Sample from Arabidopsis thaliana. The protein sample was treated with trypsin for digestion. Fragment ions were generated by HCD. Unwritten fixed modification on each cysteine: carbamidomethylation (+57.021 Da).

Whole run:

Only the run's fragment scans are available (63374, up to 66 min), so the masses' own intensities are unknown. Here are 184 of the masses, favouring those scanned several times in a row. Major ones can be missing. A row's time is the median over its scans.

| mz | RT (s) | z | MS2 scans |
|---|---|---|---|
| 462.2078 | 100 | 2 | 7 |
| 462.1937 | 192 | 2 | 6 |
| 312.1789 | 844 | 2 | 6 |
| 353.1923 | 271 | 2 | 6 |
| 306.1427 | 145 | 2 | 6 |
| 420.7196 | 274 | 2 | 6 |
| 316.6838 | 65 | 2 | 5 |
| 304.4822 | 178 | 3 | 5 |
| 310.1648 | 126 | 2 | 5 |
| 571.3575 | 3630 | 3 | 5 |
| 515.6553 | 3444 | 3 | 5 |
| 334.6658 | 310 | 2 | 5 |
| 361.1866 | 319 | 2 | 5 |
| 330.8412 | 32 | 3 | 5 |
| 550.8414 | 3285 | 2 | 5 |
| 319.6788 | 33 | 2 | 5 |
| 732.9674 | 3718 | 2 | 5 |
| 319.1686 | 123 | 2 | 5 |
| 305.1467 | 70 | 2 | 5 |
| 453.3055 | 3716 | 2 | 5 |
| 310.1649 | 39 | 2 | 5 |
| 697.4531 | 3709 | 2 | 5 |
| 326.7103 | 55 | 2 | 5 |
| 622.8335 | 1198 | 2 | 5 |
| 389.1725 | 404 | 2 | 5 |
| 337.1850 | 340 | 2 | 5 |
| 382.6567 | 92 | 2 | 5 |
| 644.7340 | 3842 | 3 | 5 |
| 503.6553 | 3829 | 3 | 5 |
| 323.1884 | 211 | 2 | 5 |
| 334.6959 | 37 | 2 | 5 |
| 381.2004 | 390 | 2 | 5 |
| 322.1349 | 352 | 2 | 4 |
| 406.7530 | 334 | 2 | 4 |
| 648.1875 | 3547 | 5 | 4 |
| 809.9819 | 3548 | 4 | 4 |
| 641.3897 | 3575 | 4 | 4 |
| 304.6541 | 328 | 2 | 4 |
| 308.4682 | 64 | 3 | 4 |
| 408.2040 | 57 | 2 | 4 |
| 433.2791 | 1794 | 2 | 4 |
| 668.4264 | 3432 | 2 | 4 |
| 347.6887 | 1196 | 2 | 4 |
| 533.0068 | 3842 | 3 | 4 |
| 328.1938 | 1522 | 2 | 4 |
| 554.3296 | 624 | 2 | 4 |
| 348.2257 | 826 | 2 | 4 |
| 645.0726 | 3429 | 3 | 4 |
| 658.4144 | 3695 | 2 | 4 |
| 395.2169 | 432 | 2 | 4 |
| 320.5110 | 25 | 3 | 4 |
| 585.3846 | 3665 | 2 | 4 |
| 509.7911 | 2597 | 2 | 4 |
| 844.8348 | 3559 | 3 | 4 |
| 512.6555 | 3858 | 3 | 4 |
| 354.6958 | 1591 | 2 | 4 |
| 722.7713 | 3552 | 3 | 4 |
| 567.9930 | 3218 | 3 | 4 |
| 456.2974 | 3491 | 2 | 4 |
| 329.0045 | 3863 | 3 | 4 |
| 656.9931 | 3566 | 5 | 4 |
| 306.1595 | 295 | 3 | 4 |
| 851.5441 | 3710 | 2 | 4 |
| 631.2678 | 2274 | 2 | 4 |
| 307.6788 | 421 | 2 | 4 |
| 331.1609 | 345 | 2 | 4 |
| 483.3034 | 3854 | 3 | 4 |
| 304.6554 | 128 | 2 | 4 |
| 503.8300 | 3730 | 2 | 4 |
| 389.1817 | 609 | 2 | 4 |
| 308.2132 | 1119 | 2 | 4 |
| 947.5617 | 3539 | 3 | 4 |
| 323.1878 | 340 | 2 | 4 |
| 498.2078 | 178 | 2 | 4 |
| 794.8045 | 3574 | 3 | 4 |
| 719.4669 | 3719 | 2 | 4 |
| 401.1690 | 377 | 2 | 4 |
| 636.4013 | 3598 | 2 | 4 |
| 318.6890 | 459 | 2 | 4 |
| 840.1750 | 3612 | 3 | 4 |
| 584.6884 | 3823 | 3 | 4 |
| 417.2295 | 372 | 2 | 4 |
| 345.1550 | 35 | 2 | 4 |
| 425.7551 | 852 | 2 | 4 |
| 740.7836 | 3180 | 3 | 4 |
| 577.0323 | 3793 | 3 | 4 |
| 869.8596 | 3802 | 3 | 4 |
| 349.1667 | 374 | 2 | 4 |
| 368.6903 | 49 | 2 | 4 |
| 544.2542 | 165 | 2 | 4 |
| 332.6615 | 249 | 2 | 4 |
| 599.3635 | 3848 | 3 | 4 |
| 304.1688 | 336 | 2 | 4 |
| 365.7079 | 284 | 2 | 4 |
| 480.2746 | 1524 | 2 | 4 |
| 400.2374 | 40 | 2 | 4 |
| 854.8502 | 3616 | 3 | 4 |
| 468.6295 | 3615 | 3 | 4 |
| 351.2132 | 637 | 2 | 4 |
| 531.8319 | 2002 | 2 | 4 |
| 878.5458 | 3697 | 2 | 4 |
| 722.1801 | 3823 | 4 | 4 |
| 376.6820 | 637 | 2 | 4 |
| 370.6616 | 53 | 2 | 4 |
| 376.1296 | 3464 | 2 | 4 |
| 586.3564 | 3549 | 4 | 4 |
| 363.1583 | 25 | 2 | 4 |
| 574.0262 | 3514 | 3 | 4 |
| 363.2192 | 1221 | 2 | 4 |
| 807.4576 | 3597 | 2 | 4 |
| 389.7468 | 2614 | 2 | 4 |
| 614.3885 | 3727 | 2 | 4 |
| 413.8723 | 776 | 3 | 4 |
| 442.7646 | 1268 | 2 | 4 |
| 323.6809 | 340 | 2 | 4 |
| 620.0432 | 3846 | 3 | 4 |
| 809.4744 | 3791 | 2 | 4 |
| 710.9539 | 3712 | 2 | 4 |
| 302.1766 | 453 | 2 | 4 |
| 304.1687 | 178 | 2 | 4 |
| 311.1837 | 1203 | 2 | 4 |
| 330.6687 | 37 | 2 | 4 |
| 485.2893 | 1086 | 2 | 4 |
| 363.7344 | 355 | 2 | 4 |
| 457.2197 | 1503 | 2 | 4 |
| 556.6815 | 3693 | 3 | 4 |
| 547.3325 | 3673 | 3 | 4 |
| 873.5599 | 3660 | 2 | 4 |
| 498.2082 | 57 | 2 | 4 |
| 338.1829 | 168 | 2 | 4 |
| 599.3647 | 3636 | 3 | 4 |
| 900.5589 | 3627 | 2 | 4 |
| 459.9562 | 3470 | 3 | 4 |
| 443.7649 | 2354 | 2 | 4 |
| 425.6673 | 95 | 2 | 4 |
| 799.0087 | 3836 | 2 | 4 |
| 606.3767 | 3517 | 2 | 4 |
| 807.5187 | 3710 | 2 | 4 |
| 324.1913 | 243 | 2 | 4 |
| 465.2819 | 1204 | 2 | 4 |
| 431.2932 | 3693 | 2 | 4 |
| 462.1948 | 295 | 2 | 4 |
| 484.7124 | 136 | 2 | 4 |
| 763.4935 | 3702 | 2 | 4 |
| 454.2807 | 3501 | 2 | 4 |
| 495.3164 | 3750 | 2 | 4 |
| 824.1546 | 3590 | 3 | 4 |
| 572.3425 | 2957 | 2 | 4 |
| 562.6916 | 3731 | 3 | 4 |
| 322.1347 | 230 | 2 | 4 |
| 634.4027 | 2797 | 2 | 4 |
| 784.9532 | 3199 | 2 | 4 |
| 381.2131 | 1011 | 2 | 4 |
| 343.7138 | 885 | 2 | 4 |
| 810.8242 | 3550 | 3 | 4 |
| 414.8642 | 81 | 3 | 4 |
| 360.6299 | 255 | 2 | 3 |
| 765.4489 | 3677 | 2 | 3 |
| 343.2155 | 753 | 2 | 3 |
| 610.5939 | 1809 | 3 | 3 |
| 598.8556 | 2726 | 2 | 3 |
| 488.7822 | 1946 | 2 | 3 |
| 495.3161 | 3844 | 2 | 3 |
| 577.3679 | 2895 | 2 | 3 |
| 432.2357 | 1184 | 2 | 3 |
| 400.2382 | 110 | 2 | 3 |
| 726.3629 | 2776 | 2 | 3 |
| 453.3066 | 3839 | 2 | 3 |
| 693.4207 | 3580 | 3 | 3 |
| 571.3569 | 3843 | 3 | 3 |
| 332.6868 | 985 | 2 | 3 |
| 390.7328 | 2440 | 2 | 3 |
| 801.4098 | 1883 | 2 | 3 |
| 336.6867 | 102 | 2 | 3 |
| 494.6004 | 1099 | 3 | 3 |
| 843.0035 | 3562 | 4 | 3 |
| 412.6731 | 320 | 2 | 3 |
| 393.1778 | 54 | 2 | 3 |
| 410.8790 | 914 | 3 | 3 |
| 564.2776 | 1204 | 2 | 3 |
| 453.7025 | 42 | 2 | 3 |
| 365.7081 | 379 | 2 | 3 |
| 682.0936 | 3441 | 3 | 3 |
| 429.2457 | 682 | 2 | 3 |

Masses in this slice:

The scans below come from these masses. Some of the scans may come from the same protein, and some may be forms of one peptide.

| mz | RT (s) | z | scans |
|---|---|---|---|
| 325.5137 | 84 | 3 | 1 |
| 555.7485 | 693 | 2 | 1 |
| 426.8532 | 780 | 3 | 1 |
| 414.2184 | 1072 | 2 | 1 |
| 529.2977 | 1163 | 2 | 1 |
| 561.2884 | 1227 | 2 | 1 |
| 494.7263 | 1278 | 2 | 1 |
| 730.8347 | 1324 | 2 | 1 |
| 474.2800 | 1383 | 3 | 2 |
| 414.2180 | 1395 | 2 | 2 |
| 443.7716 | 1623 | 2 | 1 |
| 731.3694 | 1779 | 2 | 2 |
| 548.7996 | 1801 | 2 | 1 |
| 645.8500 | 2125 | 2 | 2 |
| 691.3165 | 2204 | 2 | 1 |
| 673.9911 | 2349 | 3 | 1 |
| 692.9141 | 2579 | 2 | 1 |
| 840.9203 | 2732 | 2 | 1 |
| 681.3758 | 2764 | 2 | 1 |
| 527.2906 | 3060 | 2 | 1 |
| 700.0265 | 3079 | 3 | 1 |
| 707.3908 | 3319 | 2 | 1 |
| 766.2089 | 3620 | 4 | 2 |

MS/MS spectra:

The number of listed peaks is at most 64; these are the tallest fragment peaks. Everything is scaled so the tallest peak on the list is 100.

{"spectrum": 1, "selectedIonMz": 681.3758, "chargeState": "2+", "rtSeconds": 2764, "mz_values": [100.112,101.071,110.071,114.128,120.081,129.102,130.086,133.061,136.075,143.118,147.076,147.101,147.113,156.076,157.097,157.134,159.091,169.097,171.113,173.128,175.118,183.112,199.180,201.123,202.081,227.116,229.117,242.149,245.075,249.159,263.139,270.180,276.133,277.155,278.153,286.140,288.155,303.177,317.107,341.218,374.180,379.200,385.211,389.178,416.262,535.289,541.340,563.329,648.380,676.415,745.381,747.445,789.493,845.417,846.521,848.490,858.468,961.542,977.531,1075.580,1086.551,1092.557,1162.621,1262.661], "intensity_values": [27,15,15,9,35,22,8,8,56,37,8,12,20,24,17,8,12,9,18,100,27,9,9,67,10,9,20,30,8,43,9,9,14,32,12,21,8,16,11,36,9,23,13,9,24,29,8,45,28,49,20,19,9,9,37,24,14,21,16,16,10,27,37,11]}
Matched peaks: {"147.113": "y1", "278.153": "y2", "379.200": "y3", "535.289": "y5", "747.445": "y7", "848.490": "y8", "977.531": "y9", "1092.557": "y10", "1262.661": "y12", "157.097": "b2", "270.180": "b3", "385.211": "b4", "130.086": "y1-NH3", "129.102": "a2", "286.140": "int(GLD)"}
Proposed peptide: VGLDETVLGVTMK - probable

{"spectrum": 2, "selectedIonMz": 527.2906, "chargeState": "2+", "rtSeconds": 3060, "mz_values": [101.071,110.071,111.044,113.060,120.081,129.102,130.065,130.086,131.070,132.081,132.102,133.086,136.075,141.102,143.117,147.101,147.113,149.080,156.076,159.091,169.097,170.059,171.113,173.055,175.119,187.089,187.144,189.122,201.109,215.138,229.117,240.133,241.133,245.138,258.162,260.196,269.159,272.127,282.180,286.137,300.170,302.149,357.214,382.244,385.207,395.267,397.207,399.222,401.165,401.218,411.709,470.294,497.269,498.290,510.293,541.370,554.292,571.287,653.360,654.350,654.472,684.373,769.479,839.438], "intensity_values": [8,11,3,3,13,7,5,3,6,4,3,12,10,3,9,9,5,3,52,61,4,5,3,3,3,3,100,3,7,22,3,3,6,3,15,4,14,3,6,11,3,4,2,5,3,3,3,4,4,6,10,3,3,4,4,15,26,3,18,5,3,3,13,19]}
Matched peaks: {"156.076": "y1", "269.159": "y2", "382.244": "y3", "497.269": "y4", "554.292": "y5", "653.360": "y6", "839.438": "y7", "215.138": "b2", "401.218": "b3", "240.133": "y4-H2O++", "187.144": "a2", "173.055": "int(GD)", "229.117": "int(DL)", "286.137": "int(GDL)", "300.170": "int(LW)", "385.207": "int(VGDL)", "399.222": "int(GDLL)", "110.071": "imm H", "159.091": "imm W"}
Proposed peptide: TLWVGDLLH - secure

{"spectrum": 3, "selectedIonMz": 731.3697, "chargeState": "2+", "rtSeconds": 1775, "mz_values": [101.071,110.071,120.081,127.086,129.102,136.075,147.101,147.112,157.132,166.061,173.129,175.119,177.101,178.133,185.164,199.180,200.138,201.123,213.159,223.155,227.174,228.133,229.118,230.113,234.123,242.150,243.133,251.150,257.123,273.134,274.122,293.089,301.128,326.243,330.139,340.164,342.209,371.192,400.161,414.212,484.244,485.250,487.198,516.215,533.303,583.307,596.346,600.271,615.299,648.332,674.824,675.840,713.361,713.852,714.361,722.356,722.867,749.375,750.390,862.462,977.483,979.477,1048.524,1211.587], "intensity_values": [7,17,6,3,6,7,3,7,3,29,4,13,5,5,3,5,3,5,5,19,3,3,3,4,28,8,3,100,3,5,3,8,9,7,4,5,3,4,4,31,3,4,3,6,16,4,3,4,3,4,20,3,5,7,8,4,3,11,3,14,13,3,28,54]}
Matched peaks: {"175.119": "y1", "533.303": "y5", "648.332": "y6", "749.375": "y7", "862.462": "y8", "977.483": "y9", "1048.524": "y10", "1211.587": "y11", "674.824": "y12++", "251.150": "b2", "414.212": "b3", "485.250": "b4", "600.271": "b5", "713.361": "b6", "223.155": "a2", "722.356": "p-H2O++", "173.129": "int(SL-CO)", "201.123": "int(SL)", "229.118": "int(DL)", "273.134": "int(HY-CO)", "301.128": "int(HY)", "110.071": "imm H", "136.075": "imm Y"}
Proposed peptide: LHYADLTDASSLR - secure

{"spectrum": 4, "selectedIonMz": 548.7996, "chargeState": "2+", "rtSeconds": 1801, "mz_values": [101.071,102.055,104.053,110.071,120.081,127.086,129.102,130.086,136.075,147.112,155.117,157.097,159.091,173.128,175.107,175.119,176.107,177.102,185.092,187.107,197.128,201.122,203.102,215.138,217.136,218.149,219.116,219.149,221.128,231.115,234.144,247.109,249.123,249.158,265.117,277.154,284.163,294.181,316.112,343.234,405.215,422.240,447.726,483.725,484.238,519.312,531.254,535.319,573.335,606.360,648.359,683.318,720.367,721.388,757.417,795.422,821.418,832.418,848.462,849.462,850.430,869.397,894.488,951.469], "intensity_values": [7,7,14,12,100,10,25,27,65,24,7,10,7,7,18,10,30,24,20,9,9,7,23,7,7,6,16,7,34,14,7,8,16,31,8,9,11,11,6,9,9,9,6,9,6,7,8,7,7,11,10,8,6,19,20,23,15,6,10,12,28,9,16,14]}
Matched peaks: {"147.112": "y1", "234.144": "y2", "519.312": "y5", "648.359": "y6", "795.422": "y7", "894.488": "y8", "203.102": "b2", "129.102": "y1-H2O", "130.086": "y1-NH3", "185.092": "b2-H2O", "284.163": "b3-H2O", "175.107": "a2", "102.055": "imm E", "120.081": "imm F"}
Proposed peptide: TTVFETALSK - secure

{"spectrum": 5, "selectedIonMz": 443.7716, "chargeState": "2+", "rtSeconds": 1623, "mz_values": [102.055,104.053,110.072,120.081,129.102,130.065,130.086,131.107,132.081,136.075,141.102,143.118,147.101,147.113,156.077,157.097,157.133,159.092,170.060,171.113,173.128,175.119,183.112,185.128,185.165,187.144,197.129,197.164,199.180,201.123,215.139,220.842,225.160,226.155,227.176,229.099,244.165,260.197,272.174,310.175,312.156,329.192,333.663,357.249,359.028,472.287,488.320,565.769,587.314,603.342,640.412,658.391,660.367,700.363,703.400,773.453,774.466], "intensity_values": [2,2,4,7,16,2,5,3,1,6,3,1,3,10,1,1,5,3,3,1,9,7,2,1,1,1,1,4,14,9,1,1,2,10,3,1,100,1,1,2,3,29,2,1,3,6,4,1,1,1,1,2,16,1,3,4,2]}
Matched peaks: {"175.119": "y1", "488.320": "y4", "603.342": "y5", "660.367": "y6", "773.453": "y7", "227.176": "b2", "199.180": "a2"}
Proposed peptide: LLGDTLVR - probable

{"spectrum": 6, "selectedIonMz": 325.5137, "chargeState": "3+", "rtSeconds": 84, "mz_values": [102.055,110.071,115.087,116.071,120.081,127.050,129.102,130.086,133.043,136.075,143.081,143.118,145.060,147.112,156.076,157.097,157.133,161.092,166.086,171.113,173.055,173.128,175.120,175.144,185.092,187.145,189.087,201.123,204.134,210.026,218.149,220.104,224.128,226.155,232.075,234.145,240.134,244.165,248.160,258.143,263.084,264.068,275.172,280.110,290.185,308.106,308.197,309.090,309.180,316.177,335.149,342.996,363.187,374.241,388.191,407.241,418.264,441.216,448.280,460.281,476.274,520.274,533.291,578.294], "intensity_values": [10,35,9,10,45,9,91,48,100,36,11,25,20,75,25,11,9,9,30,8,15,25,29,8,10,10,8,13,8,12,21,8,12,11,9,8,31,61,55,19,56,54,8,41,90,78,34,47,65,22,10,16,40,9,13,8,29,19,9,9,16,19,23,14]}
Matched peaks: none
Proposed peptide: no peptide assigned

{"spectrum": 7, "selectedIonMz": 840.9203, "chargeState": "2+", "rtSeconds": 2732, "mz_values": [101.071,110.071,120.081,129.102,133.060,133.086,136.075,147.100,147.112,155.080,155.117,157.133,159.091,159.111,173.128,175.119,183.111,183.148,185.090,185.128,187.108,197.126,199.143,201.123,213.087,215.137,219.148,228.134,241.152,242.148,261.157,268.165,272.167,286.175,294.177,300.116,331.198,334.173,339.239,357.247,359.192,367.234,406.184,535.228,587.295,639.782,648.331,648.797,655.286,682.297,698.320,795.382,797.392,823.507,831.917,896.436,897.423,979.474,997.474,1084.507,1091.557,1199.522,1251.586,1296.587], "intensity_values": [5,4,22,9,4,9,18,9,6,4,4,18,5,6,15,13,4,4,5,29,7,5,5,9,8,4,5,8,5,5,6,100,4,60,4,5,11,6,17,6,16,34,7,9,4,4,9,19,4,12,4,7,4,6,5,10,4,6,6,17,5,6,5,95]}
Matched peaks: {"175.119": "y1", "406.184": "y3", "535.228": "y4", "682.297": "y5", "795.382": "y6", "896.436": "y7", "997.474": "y8", "1084.507": "y9", "1199.522": "y10", "1296.587": "y11", "648.797": "y11++", "185.128": "b2", "286.175": "b3", "979.474": "y8-H2O", "268.165": "b3-H2O", "367.234": "b4-H2O", "157.133": "a2", "831.917": "p-H2O++", "173.128": "int(TV-CO)", "183.111": "int(TV-H2O)", "185.090": "int(PD-CO)", "197.126": "int(VP)", "201.123": "int(TV)", "213.087": "int(PD)", "215.137": "int(LT)", "261.157": "int(LF)", "300.116": "int(PDS)", "120.081": "imm F"}
Proposed peptide: ALTVPDSTTLFEACR - secure

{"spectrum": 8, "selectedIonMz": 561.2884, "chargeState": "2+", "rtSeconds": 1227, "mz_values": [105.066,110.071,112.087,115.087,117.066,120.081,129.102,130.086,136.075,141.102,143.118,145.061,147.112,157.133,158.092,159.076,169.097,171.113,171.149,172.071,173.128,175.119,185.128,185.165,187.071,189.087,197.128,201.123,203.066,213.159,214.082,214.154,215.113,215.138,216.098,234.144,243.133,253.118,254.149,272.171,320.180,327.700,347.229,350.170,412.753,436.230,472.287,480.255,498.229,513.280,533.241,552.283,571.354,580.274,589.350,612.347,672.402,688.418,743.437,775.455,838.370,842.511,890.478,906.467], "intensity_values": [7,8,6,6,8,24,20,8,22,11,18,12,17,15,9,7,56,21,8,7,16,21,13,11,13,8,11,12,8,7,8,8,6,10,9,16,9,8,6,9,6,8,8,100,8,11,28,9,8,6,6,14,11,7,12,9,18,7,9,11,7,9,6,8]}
Matched peaks: {"147.112": "y1", "234.144": "y2", "347.229": "y3", "589.350": "y5", "688.418": "y6", "775.455": "y7", "890.478": "y8", "145.061": "b2", "129.102": "y1-H2O", "130.086": "y1-NH3", "480.255": "y9-H2O++", "214.082": "b3-H2O", "117.066": "a2", "552.283": "p-H2O++"}
Proposed peptide: GSSDSVELLSK - secure

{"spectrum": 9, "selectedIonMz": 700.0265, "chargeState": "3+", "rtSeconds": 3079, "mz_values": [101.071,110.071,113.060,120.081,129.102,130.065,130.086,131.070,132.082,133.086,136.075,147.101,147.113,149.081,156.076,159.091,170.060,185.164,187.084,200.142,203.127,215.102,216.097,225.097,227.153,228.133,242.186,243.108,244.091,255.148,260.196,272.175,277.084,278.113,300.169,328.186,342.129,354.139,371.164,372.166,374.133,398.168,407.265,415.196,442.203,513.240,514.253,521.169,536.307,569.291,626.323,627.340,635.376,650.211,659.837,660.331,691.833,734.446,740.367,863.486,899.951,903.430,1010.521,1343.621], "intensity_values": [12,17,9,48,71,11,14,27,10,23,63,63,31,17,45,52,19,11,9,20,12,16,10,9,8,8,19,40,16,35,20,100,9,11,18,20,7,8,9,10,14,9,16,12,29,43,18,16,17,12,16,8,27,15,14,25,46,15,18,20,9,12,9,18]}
Matched peaks: {"156.076": "y1", "243.108": "y2", "371.164": "y3", "442.203": "y4", "513.240": "y5", "626.323": "y6", "740.367": "y7", "903.430": "y8", "1343.621": "y12", "899.951": "y16++", "300.169": "b2", "415.196": "b3", "225.097": "y2-H2O", "354.139": "y3-NH3", "272.175": "a2", "328.186": "int(IDV)", "342.129": "int(PDE)", "101.071": "imm Q", "110.071": "imm H", "136.075": "imm Y", "159.091": "imm W"}
Proposed peptide: WIDVIKPDEVYNLAAQSH - probable

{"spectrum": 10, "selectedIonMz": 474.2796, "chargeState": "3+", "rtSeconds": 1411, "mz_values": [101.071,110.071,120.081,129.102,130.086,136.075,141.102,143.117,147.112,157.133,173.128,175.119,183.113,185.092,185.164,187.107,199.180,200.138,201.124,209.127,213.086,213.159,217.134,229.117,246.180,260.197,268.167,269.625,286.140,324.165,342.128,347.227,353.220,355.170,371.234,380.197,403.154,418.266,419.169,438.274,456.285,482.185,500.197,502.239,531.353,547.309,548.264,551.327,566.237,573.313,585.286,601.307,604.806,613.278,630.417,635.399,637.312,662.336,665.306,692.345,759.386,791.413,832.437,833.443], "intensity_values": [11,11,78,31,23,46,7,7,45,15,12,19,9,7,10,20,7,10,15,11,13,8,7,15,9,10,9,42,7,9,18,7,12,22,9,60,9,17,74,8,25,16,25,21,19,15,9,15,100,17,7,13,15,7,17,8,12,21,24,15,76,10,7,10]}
Matched peaks: {"147.112": "y1", "246.180": "y2", "347.227": "y3", "418.266": "y4", "531.353": "y5", "630.417": "y6", "692.345": "b7", "791.413": "b8", "129.102": "y1-H2O", "130.086": "y1-NH3", "201.124": "y4-NH3++", "101.071": "imm Q", "110.071": "imm H"}
Proposed peptide: LQHANGAVVLATVK - probable
Probably mixed in: RM[+15.9949]DFVPDESAIK, charge 3, m/z 475.23; its peaks: y2 260.197, b3 419.169, y5 547.309, b4 566.237, y6 662.336, b5 665.306, y7 759.386

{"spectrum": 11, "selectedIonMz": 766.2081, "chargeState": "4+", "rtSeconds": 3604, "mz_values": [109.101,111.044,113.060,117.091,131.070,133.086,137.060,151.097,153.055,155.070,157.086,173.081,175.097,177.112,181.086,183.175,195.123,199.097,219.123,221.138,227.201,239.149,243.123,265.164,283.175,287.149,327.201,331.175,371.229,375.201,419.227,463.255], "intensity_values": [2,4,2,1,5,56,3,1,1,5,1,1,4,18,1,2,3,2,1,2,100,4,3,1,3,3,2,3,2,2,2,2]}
Matched peaks: none
Proposed peptide: no reliable match

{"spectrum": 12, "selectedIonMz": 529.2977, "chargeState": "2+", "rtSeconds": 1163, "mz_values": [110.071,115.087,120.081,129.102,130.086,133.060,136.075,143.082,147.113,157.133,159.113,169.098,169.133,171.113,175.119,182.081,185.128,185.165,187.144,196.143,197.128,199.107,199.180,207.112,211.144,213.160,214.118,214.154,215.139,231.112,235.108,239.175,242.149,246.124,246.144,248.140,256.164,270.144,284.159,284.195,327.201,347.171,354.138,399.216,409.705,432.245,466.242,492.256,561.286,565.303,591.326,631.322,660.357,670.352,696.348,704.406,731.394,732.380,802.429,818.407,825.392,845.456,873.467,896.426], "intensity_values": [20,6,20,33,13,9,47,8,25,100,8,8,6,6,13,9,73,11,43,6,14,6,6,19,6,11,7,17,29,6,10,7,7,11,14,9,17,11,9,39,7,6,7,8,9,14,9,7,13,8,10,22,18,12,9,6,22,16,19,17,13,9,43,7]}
Matched peaks: {"147.113": "y1", "432.245": "y4", "561.286": "y5", "660.357": "y6", "731.394": "y7", "802.429": "y8", "873.467": "y9", "185.128": "b2", "256.164": "b3", "327.201": "b4", "129.102": "y1-H2O", "130.086": "y1-NH3", "157.133": "a2", "214.118": "int(AAA)", "242.149": "int(AAV)"}
Proposed peptide: AIAAAVEGVEK - favoured; else ALAAAVEGVEK - outside chance
Mass alone cannot separate the I and L versions.
Probably mixed in: YAEMVYAGR, charge 2, m/z 530.25; its peaks: y1 175.119, b2 235.108, y4 466.242, y6 696.348, y7 825.392, y8 896.426

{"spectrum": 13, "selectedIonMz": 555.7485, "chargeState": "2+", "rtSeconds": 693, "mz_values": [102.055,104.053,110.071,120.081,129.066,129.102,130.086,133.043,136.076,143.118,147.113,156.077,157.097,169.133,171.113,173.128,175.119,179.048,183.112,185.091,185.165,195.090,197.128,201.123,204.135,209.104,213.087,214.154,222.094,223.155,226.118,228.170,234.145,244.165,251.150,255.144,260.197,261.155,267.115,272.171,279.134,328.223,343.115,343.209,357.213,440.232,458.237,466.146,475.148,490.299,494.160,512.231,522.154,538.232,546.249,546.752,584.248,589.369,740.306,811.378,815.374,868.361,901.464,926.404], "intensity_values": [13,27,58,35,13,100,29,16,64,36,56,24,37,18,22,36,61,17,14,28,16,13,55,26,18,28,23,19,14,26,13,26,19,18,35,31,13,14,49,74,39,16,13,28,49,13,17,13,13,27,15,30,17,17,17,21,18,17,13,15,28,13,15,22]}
Matched peaks: {"147.113": "y1", "261.155": "y2", "584.248": "y4", "811.378": "y6", "926.404": "y7", "512.231": "y8++", "185.091": "b2", "129.102": "y1-H2O", "130.086": "y1-NH3", "157.097": "a2", "133.043": "imm C(cam)", "136.076": "imm Y"}
Proposed peptide: SPDNLCYNK - secure

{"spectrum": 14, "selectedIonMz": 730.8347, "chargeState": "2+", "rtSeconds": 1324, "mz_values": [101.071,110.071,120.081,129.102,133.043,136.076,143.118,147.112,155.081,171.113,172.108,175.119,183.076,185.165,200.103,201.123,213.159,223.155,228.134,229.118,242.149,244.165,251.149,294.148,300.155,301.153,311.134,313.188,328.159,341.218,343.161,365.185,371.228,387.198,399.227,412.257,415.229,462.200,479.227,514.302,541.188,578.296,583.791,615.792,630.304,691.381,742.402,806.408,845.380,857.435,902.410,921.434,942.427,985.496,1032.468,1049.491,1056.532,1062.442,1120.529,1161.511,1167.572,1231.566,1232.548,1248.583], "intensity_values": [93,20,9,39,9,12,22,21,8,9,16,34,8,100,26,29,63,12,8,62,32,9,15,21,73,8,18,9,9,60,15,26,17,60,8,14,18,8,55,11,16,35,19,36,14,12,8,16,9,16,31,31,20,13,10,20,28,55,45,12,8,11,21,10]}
Matched peaks: {"175.119": "y1", "387.198": "y3", "630.304": "y5", "902.410": "y8", "1062.442": "y9", "1161.511": "y10", "1232.548": "y11", "229.118": "b2", "300.155": "b3", "399.227": "b4", "201.123": "a2", "371.228": "a4", "101.071": "imm Q", "133.043": "imm C(cam)"}
Proposed peptide: VEAVCGSQGWPDR - secure

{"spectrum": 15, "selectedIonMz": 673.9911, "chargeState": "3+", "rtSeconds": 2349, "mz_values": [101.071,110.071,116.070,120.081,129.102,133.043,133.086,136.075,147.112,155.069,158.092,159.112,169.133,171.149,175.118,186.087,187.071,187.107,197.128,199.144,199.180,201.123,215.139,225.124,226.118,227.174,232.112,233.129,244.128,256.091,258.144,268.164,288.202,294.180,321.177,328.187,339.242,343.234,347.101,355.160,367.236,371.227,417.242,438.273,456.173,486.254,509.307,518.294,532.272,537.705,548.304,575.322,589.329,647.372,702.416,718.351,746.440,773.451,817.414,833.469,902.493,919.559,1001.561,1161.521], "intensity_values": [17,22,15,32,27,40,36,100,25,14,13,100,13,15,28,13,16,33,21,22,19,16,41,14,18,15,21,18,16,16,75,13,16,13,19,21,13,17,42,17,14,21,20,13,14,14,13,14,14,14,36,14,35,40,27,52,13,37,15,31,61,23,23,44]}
Matched peaks: {"147.112": "y1", "321.177": "y3", "548.304": "y6", "647.372": "y7", "746.440": "y8", "833.469": "y9", "417.242": "y9++", "537.705": "b8++", "129.102": "y1-H2O", "233.129": "a2", "258.144": "int(GIS)", "101.071": "imm Q", "110.071": "imm H", "133.043": "imm C(cam)", "136.075": "imm Y"}
Proposed peptide: YPQWSHDCISVVGGISSK - probable

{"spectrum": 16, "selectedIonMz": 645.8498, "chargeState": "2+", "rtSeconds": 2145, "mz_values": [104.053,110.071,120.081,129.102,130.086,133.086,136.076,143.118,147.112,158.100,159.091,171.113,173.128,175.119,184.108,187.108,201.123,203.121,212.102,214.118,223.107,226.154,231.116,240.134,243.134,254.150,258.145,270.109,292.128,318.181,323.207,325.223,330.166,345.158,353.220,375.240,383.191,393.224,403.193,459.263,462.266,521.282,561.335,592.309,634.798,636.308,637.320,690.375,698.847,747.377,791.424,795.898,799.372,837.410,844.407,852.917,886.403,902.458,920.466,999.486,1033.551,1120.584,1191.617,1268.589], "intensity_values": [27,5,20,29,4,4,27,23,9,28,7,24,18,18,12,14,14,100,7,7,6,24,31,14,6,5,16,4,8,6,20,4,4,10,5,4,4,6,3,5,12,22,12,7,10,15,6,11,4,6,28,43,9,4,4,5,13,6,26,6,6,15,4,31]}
Matched peaks: {"175.119": "y1", "462.266": "y4", "561.335": "y5", "690.375": "y6", "791.424": "y7", "920.466": "y8", "1033.551": "y9", "1120.584": "y10", "1191.617": "y11", "171.113": "b2", "258.145": "b3", "902.458": "y8-H2O", "240.134": "b3-H2O", "353.220": "b4-H2O", "143.118": "a2", "330.166": "int(SLE)"}
Proposed peptide: VASLETEVSSLR - secure

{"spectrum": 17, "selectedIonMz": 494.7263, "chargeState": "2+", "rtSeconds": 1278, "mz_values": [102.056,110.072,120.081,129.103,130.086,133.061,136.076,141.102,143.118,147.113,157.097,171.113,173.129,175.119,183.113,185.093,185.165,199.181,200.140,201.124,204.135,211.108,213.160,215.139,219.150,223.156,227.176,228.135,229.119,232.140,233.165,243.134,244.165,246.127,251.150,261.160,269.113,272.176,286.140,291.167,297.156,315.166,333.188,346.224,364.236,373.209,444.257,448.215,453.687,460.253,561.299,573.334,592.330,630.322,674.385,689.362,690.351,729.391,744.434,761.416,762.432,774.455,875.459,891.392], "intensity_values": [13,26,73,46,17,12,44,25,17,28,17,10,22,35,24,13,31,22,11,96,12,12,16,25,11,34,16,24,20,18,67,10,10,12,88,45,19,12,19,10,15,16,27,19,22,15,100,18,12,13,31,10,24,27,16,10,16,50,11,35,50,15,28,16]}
Matched peaks: {"147.113": "y1", "891.392": "y7", "185.093": "b2", "129.103": "y1-H2O", "130.086": "y1-NH3", "157.097": "a2", "120.081": "imm F", "136.076": "imm Y"}
Proposed peptide: PSYMFTDK - outside chance

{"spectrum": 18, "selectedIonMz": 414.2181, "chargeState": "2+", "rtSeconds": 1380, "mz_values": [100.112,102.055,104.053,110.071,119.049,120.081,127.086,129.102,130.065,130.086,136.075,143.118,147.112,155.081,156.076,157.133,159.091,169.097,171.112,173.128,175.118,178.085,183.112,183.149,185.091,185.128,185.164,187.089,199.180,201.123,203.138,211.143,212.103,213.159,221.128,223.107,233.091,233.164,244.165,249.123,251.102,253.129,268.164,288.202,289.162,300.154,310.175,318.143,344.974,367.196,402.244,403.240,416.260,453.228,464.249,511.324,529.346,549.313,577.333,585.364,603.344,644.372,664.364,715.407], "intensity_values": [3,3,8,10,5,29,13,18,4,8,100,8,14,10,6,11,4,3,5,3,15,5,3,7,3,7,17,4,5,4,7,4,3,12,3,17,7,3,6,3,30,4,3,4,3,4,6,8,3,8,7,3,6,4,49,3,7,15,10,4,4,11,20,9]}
Matched peaks: {"147.112": "y1", "310.175": "y2", "367.196": "y3", "464.249": "y4", "577.333": "y5", "664.364": "y6", "251.102": "b2", "129.102": "y1-H2O", "130.086": "y1-NH3", "233.091": "b2-H2O", "223.107": "a2", "127.086": "int(PG-CO)", "155.081": "int(PG)", "173.128": "int(SL-CO)", "183.112": "int(SL-H2O)", "183.149": "int(LP-CO)", "201.123": "int(SL)", "211.143": "int(LP)", "268.164": "int(LPG)", "318.143": "int(PGY)", "136.075": "imm Y"}
Proposed peptide: YSLPGYK - secure

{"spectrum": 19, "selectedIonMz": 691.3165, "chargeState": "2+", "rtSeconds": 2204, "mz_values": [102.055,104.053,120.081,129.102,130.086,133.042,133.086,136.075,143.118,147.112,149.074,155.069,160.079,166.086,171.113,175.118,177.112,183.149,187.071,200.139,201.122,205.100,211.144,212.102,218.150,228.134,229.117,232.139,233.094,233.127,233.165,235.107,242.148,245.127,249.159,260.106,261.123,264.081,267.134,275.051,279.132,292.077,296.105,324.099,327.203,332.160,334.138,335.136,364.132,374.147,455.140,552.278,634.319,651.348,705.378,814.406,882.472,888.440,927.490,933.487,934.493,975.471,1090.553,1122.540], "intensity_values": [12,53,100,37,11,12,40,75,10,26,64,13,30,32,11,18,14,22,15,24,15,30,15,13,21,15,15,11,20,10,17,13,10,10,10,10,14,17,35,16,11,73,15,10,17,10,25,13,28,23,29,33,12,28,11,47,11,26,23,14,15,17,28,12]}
Matched peaks: {"147.112": "y1", "218.150": "y2", "552.278": "y5", "651.348": "y6", "814.406": "y7", "927.490": "y8", "1090.553": "y9", "292.077": "b2", "455.140": "b3", "129.102": "y1-H2O", "130.086": "y1-NH3", "200.139": "y2-H2O", "201.122": "y2-NH3", "634.319": "y6-NH3", "264.081": "a2", "335.136": "int(GNY)", "104.053": "imm M", "133.042": "imm C(cam)", "136.075": "imm Y"}
Proposed peptide: MCYLYVGNYAK - secure

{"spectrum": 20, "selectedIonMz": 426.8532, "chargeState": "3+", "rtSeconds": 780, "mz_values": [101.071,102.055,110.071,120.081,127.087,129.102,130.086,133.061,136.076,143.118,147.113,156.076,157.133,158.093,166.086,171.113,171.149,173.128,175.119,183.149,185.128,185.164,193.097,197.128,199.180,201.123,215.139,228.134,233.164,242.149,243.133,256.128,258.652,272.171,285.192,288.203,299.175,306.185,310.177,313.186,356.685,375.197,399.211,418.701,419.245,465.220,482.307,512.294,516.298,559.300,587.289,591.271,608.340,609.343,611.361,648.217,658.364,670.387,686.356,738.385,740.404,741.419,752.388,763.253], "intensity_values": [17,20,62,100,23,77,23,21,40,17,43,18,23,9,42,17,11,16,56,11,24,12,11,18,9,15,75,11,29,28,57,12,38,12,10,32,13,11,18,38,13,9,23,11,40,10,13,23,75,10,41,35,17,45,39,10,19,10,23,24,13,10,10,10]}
Matched peaks: {"175.119": "y1", "288.203": "y2", "419.245": "y3", "516.298": "y4", "258.652": "y4++", "648.217": "b5", "763.253": "b6", "158.093": "y1-NH3", "102.055": "imm E"}
Proposed peptide: DCKDEDPMIR - secure

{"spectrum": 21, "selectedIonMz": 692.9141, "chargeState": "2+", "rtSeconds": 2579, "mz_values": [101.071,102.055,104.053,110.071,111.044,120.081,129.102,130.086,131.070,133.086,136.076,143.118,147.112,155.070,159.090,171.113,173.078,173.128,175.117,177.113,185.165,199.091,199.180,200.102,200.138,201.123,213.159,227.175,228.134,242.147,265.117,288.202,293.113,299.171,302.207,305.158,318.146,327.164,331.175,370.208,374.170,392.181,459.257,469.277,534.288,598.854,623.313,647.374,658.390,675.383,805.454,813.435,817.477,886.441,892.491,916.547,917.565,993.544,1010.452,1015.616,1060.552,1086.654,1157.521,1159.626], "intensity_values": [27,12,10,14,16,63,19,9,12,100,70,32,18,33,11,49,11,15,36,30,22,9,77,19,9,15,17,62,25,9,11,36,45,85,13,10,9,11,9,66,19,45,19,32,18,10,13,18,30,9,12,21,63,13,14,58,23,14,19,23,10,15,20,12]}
Matched peaks: {"147.112": "y1", "534.288": "y5", "647.374": "y6", "817.477": "y8", "916.547": "y9", "1015.616": "y10", "1086.654": "y11", "171.113": "b2", "299.171": "b3", "370.208": "b4", "469.277": "b5", "129.102": "y1-H2O", "130.086": "y1-NH3", "598.854": "y12-H2O++", "143.118": "a2", "101.071": "imm Q"}
Proposed peptide: AVQAVVGILNSSVK - secure

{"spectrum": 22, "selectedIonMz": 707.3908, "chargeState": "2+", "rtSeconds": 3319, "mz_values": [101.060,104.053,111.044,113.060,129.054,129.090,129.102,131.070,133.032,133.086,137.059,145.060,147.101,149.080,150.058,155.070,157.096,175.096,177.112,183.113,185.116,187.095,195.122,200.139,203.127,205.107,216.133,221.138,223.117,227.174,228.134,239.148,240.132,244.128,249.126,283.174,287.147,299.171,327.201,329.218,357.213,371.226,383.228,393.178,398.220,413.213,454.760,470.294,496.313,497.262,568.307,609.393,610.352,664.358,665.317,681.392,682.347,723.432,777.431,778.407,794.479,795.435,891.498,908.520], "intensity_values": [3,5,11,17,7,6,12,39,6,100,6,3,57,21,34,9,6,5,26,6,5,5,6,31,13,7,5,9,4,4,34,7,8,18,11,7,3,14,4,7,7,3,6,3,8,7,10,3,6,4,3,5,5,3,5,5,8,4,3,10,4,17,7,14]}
Matched peaks: {"150.058": "y1", "249.126": "y2", "393.178": "y4", "228.134": "b2", "299.171": "b3", "413.213": "b4", "682.347": "b7", "795.435": "b8", "908.520": "b9", "777.431": "b8-H2O", "778.407": "b8-NH3", "891.498": "b9-NH3", "200.139": "a2", "244.128": "int(SGV)", "357.213": "int(LSGV)", "371.226": "int(LLSG)", "383.228": "int(PTAL)", "496.313": "int(PTALL)", "609.393": "int(PTALLL)", "104.053": "imm M"}
Proposed peptide: NLANPTALLLSGVM - secure

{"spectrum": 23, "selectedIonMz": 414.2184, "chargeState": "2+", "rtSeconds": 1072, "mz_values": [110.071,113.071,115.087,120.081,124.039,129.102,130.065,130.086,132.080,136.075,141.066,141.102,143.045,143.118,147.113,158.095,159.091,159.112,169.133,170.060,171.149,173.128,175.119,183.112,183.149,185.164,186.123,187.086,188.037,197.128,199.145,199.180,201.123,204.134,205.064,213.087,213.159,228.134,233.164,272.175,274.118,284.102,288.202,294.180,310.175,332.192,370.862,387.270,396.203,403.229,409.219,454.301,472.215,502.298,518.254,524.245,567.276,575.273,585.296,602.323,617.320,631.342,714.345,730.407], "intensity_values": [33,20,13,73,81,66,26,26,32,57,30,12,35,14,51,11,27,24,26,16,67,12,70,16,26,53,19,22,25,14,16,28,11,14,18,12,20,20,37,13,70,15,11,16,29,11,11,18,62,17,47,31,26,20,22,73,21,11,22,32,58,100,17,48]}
Matched peaks: {"147.113": "y1", "310.175": "y2", "567.276": "y5", "714.345": "y6", "332.192": "b3", "403.229": "b4", "518.254": "b5", "129.102": "y1-H2O", "130.086": "y1-NH3", "233.164": "a2", "120.081": "imm F", "136.075": "imm Y"}
Proposed peptide: IFAADYK - favoured

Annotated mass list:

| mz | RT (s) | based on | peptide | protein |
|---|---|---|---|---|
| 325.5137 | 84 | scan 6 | not assigned | - |
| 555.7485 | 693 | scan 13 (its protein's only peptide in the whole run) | SPDNLCYNK | ERD3 (rests on one peptide) |
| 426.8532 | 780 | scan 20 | DCKDEDPMIR | BETAA-AD |
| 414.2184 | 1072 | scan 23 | IFAADYK (uncertain) | BETAA-AD, if the peptide is right |
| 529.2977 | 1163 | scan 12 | AIAAAVEGVEK (I or L uncertain) | CBSCBSPB4 (or a close relative) |
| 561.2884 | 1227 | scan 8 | GSSDSVELLSK | Uncharacterized protein (A0A5S9X107) |
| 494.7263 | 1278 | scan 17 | PSYMFTDK (only a guess) | BETAA-AD, if the peptide is right |
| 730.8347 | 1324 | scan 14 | VEAVCGSQGWPDR | RH22 |
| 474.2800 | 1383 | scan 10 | LQHANGAVVLATVK | BETAA-AD |
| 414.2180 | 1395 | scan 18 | YSLPGYK | adenosine kinase (A0A7G2F5E9) (or a close relative) |
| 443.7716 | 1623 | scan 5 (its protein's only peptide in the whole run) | LLGDTLVR | hypothetical protein (A0A178W0N5) (rests on one peptide) |
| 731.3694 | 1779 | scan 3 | LHYADLTDASSLR | MUR1 |
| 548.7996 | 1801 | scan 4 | TTVFETALSK | BETAA-AD |
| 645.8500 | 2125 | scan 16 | VASLETEVSSLR | Uncharacterized protein (A0A5S9X107) |
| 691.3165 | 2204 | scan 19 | MCYLYVGNYAK | BETAA-AD |
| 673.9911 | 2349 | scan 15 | YPQWSHDCISVVGGISSK | BETAA-AD |
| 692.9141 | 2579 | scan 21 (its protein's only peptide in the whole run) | AVQAVVGILNSSVK | LFR (rests on one peptide) |
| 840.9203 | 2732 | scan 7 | ALTVPDSTTLFEACR | CBSCBSPB4 |
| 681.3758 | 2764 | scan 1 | VGLDETVLGVTMK | CBSCBSPB4 |
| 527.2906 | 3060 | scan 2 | TLWVGDLLH | RBP47A (or a close relative) |
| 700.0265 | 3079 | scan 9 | WIDVIKPDEVYNLAAQSH | MUR1 (or a close relative) |
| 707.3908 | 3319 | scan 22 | NLANPTALLLSGVM | adenosine kinase (A0A7G2F5E9) (or a close relative) |
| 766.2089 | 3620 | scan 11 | not assigned | - |

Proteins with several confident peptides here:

- Scans 1, 7 and 12: 3 peptides of CBS domain-containing protein CBSCBSPB4 (CBSCBSPB4, Q0WLC7). These scans cover residues 71-85, 195-205 and 243-255 of its 548 residues. 1 of the peptides could also come from a close relative.
- Scans 3 and 9: 2 peptides of GDP-mannose 4,6 dehydratase 2 (MUR1, P93031). These scans cover residues 87-99 and 101-118 of its 373 residues. 1 of the peptides could also come from a close relative.
- Scans 4, 10, 15, 19 and 20: 5 peptides of Beta-adaptin-like protein A (BETAA-AD, Q9LDK9). These scans cover residues 82-92, 108-117, 270-283, 440-457 and 828-837 of its 841 residues. Scans 17 and 23 may belong here too.
- Scans 8 and 16: 2 peptides of Uncharacterized protein (C24_LOCUS8676, A0A5S9X107). These scans cover residues 88-99 and 102-112 of its 458 residues.
- Scans 18 and 22: 2 peptides of adenosine kinase (AT9943_LOCUS18202, A0A7G2F5E9). These scans cover residues 140-146 and 308-321 of its 700 residues. Each could also come from a close relative.